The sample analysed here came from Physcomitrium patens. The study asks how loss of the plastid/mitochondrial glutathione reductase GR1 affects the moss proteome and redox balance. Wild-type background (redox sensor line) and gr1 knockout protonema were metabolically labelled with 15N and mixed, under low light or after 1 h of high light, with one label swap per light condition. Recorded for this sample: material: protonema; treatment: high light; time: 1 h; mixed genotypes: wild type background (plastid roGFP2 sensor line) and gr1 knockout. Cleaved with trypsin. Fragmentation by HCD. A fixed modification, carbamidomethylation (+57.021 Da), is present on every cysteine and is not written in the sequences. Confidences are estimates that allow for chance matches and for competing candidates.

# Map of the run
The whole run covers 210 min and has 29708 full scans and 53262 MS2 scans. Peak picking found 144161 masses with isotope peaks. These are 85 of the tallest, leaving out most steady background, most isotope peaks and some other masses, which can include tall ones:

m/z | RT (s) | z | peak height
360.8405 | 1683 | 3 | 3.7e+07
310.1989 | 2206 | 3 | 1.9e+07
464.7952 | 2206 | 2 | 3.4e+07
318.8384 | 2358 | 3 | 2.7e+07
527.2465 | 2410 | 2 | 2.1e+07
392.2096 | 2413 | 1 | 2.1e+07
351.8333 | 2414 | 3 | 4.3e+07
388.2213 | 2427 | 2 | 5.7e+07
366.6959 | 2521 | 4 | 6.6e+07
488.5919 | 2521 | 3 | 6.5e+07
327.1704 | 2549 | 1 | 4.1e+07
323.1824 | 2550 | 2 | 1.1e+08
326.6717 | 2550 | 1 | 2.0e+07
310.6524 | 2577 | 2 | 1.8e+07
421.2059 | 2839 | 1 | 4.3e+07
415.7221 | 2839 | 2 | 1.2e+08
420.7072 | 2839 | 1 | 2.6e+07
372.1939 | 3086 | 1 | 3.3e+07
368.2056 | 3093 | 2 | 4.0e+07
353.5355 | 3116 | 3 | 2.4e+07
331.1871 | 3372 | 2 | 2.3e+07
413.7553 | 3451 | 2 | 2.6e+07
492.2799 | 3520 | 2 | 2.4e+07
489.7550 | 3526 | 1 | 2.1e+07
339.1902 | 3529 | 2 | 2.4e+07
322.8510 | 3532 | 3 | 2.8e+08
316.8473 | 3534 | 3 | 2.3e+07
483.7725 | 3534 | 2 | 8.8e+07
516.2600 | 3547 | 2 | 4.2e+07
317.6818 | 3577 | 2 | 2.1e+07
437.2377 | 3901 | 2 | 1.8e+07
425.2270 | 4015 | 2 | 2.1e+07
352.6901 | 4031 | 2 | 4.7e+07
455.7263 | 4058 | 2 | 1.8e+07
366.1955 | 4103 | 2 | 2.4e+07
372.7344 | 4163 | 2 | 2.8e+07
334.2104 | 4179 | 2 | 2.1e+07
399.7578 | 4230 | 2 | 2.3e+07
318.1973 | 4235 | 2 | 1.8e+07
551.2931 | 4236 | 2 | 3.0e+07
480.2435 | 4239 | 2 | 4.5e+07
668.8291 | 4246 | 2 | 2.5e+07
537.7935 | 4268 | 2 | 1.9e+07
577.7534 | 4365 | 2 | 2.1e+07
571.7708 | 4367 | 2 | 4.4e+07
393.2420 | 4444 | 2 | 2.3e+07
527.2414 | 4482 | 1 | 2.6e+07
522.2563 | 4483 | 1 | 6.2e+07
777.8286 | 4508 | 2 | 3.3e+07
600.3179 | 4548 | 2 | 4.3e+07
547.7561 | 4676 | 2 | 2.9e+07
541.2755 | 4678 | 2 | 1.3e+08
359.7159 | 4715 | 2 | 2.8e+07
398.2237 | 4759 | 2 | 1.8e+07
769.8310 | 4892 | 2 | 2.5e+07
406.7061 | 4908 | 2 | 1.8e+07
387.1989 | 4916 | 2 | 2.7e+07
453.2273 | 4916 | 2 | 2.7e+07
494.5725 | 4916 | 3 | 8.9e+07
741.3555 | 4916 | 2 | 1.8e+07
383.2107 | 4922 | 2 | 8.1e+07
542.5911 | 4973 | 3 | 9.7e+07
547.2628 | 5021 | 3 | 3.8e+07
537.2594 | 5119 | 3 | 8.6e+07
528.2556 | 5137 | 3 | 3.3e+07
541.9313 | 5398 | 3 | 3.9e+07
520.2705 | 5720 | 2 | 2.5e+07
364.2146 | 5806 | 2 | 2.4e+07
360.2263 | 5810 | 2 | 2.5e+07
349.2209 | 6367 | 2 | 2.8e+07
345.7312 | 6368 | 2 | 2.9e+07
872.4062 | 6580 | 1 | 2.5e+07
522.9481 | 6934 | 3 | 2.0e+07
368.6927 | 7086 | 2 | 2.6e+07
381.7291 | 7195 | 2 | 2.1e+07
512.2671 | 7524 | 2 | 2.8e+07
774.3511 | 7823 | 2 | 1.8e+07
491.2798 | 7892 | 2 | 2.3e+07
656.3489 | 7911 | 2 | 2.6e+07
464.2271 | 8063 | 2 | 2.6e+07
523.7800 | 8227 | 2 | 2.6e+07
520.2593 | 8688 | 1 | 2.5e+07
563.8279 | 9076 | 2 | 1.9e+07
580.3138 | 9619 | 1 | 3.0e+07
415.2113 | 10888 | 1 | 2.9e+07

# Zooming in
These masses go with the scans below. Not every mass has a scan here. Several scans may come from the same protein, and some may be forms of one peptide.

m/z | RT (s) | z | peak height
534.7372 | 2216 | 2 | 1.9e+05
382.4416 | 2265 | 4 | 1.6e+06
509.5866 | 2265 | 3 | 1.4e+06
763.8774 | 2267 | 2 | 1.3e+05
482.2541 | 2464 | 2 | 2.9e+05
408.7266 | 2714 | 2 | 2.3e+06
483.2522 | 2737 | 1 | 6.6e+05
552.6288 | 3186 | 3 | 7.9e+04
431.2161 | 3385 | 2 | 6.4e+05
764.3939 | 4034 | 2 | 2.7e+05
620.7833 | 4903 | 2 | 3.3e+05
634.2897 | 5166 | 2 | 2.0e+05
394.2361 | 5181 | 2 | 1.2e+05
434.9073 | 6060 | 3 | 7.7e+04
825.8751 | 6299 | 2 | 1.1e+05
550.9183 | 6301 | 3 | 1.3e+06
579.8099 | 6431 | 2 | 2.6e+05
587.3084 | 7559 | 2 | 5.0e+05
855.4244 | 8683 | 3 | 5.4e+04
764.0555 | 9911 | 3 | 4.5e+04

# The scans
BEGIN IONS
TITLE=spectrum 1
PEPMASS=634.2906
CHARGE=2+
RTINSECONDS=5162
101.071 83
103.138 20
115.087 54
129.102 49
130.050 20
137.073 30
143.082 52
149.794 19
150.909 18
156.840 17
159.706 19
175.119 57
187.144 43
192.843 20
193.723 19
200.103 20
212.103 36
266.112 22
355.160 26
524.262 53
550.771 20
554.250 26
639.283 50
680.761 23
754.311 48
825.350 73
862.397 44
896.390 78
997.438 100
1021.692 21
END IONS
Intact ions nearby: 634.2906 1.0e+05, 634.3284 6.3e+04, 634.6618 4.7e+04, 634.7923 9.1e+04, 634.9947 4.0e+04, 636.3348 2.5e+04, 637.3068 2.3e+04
Leading candidate: AAQTAADDWYR
ID confidence: very strong, 99%
Ions assigned: 175.119 y1, 524.262 y3, 639.283 y4, 754.311 y5, 825.350 y6, 896.390 y7, 997.438 y8, 143.082 b2, 554.250 y9-H2O^2+, 355.160 b4-NH3, 115.087 a2, 200.103 internal-AQ, 101.071 Imm-Q

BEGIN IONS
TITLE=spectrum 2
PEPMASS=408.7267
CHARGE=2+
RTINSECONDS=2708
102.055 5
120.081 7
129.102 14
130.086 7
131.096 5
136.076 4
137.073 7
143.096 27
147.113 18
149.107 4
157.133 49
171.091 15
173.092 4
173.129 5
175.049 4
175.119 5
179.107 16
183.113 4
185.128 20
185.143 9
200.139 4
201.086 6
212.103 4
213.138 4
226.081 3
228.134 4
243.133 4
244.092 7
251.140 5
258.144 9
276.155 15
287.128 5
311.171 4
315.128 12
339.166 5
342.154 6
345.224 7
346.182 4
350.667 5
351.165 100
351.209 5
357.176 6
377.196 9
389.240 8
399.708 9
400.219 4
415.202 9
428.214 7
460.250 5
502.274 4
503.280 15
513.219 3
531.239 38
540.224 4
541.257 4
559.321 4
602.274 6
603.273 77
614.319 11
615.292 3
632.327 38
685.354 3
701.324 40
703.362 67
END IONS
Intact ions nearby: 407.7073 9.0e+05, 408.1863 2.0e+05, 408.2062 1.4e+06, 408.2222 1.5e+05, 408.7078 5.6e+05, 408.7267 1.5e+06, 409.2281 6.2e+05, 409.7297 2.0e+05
Leading candidate: LAENLEK
ID confidence: very strong, 99%
Ions assigned: 147.113 y1, 276.155 y2, 389.240 y3, 503.280 y4, 632.327 y5, 703.362 y6, 185.128 b2, 428.214 b4, 129.102 y1-H2O, 130.086 y1-NH3, 258.144 y2-H2O, 614.319 y5-H2O, 685.354 y6-H2O, 157.133 a2, 400.219 a4, 315.128 internal-AEN, 339.166 internal-ENL-H2O, 357.176 internal-ENL, 102.055 Imm-E

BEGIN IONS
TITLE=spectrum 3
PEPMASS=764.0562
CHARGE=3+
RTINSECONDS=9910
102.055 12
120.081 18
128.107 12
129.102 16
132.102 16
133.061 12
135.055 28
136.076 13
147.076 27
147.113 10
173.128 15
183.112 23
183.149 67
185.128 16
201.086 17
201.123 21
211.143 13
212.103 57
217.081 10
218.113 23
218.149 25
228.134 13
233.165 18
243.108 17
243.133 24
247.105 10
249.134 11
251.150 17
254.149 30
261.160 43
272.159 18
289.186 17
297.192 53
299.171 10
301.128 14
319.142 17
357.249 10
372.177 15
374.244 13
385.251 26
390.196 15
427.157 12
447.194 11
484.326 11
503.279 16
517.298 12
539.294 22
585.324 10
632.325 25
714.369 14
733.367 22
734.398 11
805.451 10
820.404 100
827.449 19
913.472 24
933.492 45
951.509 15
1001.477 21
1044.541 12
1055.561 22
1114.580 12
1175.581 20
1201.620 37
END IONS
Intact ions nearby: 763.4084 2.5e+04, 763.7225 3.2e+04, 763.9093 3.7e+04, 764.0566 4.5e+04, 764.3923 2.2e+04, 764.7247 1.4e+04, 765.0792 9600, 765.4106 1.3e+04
Leading candidate: VTALEAESEALNQLSTDDLAAK selected as M+1
ID confidence: very strong, 99%
Ions assigned: 147.113 y1, 218.149 y2, 289.186 y3, 517.298 y5, 632.325 y6, 733.367 y7, 820.404 y8, 933.492 y9, 1175.581 y11, 201.123 b2, 272.159 b3, 385.251 b4, 585.324 b6, 714.369 b7, 1001.477 b10, 1114.580 b11, 129.102 y1-H2O, 183.112 b2-H2O, 254.149 b3-H2O, 173.128 a2, 357.249 a4, 299.171 internal-ALN, 102.055 Imm-E

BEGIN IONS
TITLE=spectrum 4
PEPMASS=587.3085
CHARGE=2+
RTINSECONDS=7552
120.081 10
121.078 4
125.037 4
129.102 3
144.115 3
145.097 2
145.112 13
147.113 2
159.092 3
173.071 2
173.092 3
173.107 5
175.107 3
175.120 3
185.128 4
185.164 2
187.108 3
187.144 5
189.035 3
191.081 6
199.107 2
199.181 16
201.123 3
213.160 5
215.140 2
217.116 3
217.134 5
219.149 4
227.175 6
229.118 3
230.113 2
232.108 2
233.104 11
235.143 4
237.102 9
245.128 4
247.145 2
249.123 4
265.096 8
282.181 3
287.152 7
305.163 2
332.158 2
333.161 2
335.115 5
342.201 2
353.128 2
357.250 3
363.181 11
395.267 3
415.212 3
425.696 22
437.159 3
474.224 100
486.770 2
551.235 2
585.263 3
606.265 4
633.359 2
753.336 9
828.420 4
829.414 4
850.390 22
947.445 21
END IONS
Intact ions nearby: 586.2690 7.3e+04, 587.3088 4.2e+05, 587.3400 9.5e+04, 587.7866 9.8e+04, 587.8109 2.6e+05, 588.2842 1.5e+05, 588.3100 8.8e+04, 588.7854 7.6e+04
Leading candidate: IIPPFQDGMR
ID confidence: very strong, 99%
Ions assigned: 175.120 y1, 363.181 y3, 606.265 y5, 753.336 y6, 850.390 y7, 425.696 y7^2+, 947.445 y8, 474.224 y8^2+, 227.175 b2, 199.181 a2, 217.134 internal-PF-CO, 245.128 internal-PF, 585.263 internal-PPFQD, 120.081 Imm-F

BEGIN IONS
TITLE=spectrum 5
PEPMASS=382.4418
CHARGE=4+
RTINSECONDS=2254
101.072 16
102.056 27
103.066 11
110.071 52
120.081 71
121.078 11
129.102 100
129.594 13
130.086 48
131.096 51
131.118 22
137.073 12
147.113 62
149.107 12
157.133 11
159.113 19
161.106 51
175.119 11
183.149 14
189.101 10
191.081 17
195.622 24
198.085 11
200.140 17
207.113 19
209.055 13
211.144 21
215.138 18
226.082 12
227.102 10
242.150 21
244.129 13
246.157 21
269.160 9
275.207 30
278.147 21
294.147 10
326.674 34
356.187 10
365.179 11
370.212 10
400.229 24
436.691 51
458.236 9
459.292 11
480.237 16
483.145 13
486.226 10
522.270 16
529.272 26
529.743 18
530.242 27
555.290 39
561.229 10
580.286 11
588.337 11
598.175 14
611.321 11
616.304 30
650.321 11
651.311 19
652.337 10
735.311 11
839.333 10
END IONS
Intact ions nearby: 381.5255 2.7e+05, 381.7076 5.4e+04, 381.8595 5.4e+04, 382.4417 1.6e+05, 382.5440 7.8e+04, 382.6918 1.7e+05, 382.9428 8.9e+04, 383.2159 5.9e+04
Leading candidate: IQNLSVHDDDDKK
ID confidence: very strong, 99%
Ions assigned: 147.113 y1, 275.207 y2, 195.622 y3^2+, 735.311 y6, 436.691 y7^2+, 486.226 y8^2+, 529.743 y9^2+, 242.150 b2, 356.187 b3, 129.102 y1-H2O, 130.086 y1-NH3, 129.594 y2-NH3^2+, 244.129 y4-H2O^2+, 483.145 internal-HDDD, 101.072 Imm-Q, 110.071 Imm-H

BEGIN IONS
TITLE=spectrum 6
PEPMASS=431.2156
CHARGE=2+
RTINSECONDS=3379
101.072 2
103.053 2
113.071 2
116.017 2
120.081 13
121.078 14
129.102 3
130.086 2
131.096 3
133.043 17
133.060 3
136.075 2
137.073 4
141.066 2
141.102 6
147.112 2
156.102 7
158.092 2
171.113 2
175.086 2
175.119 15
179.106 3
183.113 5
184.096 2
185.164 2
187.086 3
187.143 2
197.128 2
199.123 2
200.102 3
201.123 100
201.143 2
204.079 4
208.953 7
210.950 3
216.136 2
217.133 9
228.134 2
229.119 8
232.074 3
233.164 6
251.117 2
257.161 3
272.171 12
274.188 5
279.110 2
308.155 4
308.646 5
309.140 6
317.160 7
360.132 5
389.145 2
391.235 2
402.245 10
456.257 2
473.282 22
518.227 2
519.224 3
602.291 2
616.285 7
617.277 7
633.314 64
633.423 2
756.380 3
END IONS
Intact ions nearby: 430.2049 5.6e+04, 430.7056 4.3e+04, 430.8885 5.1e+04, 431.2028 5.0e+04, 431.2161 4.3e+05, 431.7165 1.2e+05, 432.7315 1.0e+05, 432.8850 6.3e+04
Leading candidate: DICAQVR
ID confidence: very strong, 99%
Ions assigned: 175.119 y1, 274.188 y2, 402.245 y3, 473.282 y4, 633.314 y5, 317.160 y5^2+, 229.119 b2, 389.145 b3, 158.092 y1-NH3, 257.161 y2-NH3, 456.257 y4-NH3, 616.285 y5-NH3, 308.646 y5-NH3^2+, 201.123 a2, 200.102 internal-AQ, 204.079 internal-CA-CO, 228.134 internal-QV, 232.074 internal-CA, 360.132 internal-CAQ, 101.072 Imm-Q, 133.043 Imm-C(cam)

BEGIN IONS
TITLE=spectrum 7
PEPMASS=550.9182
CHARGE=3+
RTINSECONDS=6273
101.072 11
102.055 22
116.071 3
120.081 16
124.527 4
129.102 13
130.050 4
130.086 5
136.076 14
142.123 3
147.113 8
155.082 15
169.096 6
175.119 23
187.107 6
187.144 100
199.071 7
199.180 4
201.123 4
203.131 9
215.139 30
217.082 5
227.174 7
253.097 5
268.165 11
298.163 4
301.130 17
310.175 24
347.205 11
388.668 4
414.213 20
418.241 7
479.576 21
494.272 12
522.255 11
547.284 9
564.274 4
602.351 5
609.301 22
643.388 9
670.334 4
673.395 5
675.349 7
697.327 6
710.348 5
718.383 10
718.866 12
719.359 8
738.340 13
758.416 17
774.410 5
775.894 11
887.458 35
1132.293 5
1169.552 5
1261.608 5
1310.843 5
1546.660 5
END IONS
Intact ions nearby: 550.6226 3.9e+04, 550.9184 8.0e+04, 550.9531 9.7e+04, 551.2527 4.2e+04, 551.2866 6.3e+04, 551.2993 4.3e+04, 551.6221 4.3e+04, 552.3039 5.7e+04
Leading candidate: YHLPGESEEDFATR
ID confidence: very strong, 99%
Ions assigned: 175.119 y1, 347.205 y3, 494.272 y4, 609.301 y5, 738.340 y6, 301.130 b2, 414.213 b3, 697.327 b6, 268.165 internal-LPG, 102.055 Imm-E, 120.081 Imm-F, 136.076 Imm-Y

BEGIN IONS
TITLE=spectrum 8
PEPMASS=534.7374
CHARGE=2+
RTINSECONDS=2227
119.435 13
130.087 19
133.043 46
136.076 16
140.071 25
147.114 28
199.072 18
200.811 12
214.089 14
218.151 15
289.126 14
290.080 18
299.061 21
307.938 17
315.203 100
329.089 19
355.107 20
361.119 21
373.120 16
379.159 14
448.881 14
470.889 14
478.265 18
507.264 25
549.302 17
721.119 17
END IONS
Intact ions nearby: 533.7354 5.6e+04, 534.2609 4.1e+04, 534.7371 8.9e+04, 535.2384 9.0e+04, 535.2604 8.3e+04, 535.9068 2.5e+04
Leading candidate: ETCEAYPAK
ID confidence: very strong, 99%
Ions assigned: 147.114 y1, 218.151 y2, 315.203 y3, 478.265 y4, 549.302 y5, 130.087 y1-NH3, 373.120 b3-H2O, 290.080 internal-CE, 361.119 internal-CEA, 133.043 Imm-C(cam), 136.076 Imm-Y

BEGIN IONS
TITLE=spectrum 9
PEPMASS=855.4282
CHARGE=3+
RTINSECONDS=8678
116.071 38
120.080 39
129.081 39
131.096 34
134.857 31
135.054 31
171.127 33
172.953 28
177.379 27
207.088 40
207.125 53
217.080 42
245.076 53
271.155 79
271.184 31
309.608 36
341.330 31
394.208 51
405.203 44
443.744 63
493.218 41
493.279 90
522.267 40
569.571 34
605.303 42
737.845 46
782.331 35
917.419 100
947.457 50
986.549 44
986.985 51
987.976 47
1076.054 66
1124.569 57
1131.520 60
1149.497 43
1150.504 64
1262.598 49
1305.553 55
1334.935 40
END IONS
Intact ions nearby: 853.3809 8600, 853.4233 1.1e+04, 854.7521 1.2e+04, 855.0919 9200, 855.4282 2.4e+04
Leading candidate: EDAPPIGPSHTVVLSDGDGLSAWNK selected as M+2
ID confidence: weak, 60%
Ions assigned: 605.303 y5, 947.457 y9, 1262.598 y12, 245.076 b2, 217.080 a2

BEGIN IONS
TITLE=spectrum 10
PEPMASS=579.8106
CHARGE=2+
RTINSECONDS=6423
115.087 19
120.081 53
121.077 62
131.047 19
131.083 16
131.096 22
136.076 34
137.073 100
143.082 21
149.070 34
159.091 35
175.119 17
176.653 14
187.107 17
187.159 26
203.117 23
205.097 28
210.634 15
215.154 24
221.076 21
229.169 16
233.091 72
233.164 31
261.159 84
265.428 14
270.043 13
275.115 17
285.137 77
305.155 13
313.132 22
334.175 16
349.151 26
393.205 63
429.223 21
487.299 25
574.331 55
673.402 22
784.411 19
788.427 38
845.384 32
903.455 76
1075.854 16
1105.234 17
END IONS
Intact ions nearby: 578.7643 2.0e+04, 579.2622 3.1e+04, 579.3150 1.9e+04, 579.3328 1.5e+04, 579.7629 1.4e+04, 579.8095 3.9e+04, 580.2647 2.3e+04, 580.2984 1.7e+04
Leading candidate: AAIDDVSAQLR
ID confidence: very strong, 99%
Ions assigned: 175.119 y1, 487.299 y4, 574.331 y5, 673.402 y6, 788.427 y7, 903.455 y8, 143.082 b2, 115.087 a2

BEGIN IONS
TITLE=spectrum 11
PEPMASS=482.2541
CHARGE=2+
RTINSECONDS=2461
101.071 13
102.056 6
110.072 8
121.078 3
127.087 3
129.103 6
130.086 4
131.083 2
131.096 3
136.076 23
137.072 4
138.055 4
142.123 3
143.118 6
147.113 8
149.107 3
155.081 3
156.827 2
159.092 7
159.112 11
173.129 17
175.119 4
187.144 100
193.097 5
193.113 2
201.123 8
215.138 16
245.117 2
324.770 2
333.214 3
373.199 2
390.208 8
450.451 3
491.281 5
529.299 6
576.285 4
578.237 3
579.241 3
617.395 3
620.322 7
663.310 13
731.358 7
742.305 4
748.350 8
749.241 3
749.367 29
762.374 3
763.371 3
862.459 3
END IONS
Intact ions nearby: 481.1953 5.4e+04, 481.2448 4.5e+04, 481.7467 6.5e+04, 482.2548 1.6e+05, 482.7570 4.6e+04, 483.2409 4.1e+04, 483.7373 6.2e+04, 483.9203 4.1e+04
Leading candidate: TLEEGTSVK
ID confidence: very strong, 99%
Ions assigned: 147.113 y1, 333.214 y3, 491.281 y5, 620.322 y6, 749.367 y7, 862.459 y8, 215.138 b2, 129.103 y1-H2O, 130.086 y1-NH3, 731.358 y7-H2O, 187.144 a2, 102.056 Imm-E

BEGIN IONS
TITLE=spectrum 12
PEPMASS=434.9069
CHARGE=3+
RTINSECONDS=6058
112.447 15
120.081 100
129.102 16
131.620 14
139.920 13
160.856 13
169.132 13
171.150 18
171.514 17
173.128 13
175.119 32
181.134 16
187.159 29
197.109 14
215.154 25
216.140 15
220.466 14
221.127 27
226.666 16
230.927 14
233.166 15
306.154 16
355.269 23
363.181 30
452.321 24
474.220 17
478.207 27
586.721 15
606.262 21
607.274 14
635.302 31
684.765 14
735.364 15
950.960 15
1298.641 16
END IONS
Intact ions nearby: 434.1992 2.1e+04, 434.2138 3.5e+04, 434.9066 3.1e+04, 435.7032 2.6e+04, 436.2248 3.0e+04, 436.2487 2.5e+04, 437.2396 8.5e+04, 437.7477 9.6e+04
Leading candidate: KIIPPFQDGMR selected as M+1
ID confidence: very strong, 99%
Ions assigned: 175.119 y1, 306.154 y2, 363.181 y3, 478.207 y4, 606.262 y5, 474.220 y8^2+, 355.269 b3, 452.321 b4, 226.666 b4^2+, 169.132 b3-H2O^2+, 120.081 Imm-F

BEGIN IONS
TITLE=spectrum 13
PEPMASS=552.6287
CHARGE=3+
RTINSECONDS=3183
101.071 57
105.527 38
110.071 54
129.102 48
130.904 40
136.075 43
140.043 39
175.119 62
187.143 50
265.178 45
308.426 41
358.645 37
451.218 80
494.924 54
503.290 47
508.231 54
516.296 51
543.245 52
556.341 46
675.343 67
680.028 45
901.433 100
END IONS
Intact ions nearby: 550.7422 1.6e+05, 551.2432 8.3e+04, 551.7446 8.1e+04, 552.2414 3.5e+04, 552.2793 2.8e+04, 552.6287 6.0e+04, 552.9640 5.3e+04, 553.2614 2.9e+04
Leading candidate: KVLSQAQPEGDGATVR
ID confidence: strong, 90%
Ions assigned: 175.119 y1, 503.290 y5, 675.343 y7, 901.433 y9, 451.218 y9^2+, 556.341 b5, 101.071 Imm-Q

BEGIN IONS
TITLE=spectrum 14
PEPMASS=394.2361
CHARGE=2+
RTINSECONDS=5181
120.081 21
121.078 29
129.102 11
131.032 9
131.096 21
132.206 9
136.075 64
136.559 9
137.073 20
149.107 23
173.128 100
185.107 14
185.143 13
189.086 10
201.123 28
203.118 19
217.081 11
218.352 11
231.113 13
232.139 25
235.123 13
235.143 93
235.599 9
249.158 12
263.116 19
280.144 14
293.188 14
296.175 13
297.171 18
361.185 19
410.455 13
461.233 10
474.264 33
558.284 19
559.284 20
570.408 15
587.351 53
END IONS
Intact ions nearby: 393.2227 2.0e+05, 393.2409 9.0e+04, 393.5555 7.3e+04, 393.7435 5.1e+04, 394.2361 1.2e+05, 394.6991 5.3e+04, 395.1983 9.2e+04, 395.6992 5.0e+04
Leading candidate: LSLLEGR
ID confidence: weak, 45%
Lower-ranked matches: SLIIGER, very weak, 25%
Ions assigned, taking the likeliest candidate: 232.139 y2, 361.185 y3, 474.264 y4, 587.351 y5, 201.123 b2, 173.128 a2

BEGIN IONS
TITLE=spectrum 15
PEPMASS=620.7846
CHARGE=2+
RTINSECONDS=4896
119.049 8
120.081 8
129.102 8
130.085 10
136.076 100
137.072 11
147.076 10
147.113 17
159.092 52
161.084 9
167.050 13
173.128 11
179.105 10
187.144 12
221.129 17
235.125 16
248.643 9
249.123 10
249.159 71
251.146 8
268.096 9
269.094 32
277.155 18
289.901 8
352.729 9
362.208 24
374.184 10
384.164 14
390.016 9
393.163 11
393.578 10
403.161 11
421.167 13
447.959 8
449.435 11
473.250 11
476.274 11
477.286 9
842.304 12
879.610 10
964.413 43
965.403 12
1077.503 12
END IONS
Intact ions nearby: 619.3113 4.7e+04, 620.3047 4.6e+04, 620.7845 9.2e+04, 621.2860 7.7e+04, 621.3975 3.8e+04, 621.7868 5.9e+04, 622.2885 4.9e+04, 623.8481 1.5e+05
Leading candidate: YLEDDESLEK
ID confidence: very strong, 99%
Ions assigned: 147.113 y1, 476.274 y4, 964.413 y8, 1077.503 y9, 277.155 b2, 965.403 b8, 129.102 y1-H2O, 130.085 y1-NH3, 249.159 a2, 136.076 Imm-Y

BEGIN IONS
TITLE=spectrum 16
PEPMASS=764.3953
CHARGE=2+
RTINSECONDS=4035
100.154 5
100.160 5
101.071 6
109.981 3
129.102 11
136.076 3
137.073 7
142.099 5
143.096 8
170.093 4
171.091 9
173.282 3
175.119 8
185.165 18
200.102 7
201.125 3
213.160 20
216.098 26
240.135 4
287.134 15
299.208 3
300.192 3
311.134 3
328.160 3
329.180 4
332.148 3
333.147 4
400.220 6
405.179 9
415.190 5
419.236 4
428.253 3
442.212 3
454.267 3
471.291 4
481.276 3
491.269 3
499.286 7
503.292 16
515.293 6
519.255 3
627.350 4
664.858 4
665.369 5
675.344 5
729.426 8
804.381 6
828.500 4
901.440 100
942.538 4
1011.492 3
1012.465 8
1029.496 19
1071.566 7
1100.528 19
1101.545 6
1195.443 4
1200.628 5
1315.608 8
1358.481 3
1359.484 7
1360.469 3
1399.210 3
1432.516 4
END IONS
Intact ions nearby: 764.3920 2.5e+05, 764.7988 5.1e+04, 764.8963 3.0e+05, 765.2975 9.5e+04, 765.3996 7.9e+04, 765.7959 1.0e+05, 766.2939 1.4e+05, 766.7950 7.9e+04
Against scan 13, this peptide measures about 128.09 Da lighter. Shared peaks include that scan's y1, y5, y7 and y9. Shifted by that mass: that scan's b5 to 428.253 (b4 here).
Leading candidate: VLSQAQPEGDGATVR
ID confidence: very strong, 99%
Ions assigned: 175.119 y1, 503.292 y5, 675.344 y7, 804.381 y8, 901.440 y9, 1029.496 y10, 1100.528 y11, 1315.608 y13, 213.160 b2, 300.192 b3, 428.253 b4, 499.286 b5, 627.350 b6, 442.212 y9-H2O^2+, 1011.492 y10-H2O, 1012.465 y10-NH3, 481.276 b5-H2O, 185.165 a2, 471.291 a5, 200.102 internal-QA, 201.125 internal-LS, 216.098 internal-SQ, 287.134 internal-SQA, 328.160 internal-QAQ, 329.180 internal-LSQ, 400.220 internal-LSQA, 415.190 internal-SQAQ, 101.071 Imm-Q

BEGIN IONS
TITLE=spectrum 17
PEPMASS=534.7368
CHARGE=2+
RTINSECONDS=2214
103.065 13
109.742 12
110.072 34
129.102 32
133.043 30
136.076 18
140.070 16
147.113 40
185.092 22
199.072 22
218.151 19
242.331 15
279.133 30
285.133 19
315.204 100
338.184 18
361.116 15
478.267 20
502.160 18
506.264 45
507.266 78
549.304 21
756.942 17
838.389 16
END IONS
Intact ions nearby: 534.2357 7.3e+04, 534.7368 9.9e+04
Same precursor as scan 8 and at about the same time. The peaks in common include scan 8's y1, y2, y3, y4 and y5.
Leading candidate: ETCEAYPAK
ID confidence: very strong, 99%
Ions assigned: 147.113 y1, 218.151 y2, 315.204 y3, 478.267 y4, 549.304 y5, 129.102 y1-H2O, 502.160 b4-H2O, 361.116 internal-CEA, 133.043 Imm-C(cam), 136.076 Imm-Y

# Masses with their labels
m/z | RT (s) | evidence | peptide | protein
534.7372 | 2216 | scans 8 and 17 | ETCEAYPAK | Uncharacterized protein (A0A2K1LAP2)
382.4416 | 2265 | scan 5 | IQNLSVHDDDDKK | Uncharacterized protein (A0A2K1LAP2)
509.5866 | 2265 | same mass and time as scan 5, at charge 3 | IQNLSVHDDDDKK | Uncharacterized protein (A0A2K1LAP2)
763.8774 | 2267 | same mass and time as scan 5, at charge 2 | IQNLSVHDDDDKK | Uncharacterized protein (A0A2K1LAP2)
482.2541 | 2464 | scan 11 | TLEEGTSVK | Uncharacterized protein (A9TGI6)
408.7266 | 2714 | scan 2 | LAENLEK | Uncharacterized protein (A0A2K1LAP2)
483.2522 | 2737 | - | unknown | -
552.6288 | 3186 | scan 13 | KVLSQAQPEGDGATVR | Pirin-like protein (A0A2K1L0Z1)
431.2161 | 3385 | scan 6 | DICAQVR | Uncharacterized protein (A0A2K1LAP2)
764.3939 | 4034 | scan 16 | VLSQAQPEGDGATVR | Pirin-like protein (A0A2K1L0Z1)
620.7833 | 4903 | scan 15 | YLEDDESLEK | Uncharacterized protein (A9TGI6)
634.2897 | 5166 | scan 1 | AAQTAADDWYR | Membrane-associated 30 kDa protein, chloroplastic (A0A2K1L3A5)
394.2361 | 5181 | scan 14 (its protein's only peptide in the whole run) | LSLLEGR (only a guess) | At4g14310 8-bladed propeller domain-containing protein (A0A2K1J7X5), if the peptide is right (rests on one peptide)
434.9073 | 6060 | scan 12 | KIIPPFQDGMR selected as M+1 | Uncharacterized protein (A0A2K1LAP2)
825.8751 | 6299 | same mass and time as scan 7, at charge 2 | YHLPGESEEDFATR | Uncharacterized protein (A0A2K1LAP2)
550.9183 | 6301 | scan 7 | YHLPGESEEDFATR | Uncharacterized protein (A0A2K1LAP2)
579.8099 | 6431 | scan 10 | AAIDDVSAQLR | Uncharacterized protein (A9TGI6)
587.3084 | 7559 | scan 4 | IIPPFQDGMR | Uncharacterized protein (A0A2K1LAP2)
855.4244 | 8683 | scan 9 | EDAPPIGPSHTVVLSDGDGLSAWNK selected as M+2 (uncertain) | Pirin-like protein (A0A2K1L0Z1), if the peptide is right
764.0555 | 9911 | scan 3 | VTALEAESEALNQLSTDDLAAK selected as M+1 | Membrane-associated 30 kDa protein, chloroplastic (A0A2K1L3A5)

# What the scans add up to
- Scans 1 and 3: 2 peptides of Membrane-associated 30 kDa protein, chloroplastic (LOC112278312, A0A2K1L3A5). These scans cover residues 162-172 and 274-295 of its 362 residues.
- Scans 2, 4, 5, 6, 7, 8, 12 and 17: 7 peptides of Uncharacterized protein (LOC112285886, A0A2K1LAP2). These scans cover residues 8-20, 220-240, 377-394 and 421-429 of its 493 residues.
- Scans 10, 11 and 15: 3 peptides of Uncharacterized protein (LOC112275094, A9TGI6). These scans cover residues 93-101, 113-122 and 136-146 of its 163 residues.
- Scans 13 and 16: 2 peptides of Pirin-like protein (LOC112273478, A0A2K1L0Z1). These scans cover residues 70-85 of its 352 residues. Scan 9 may belong here too.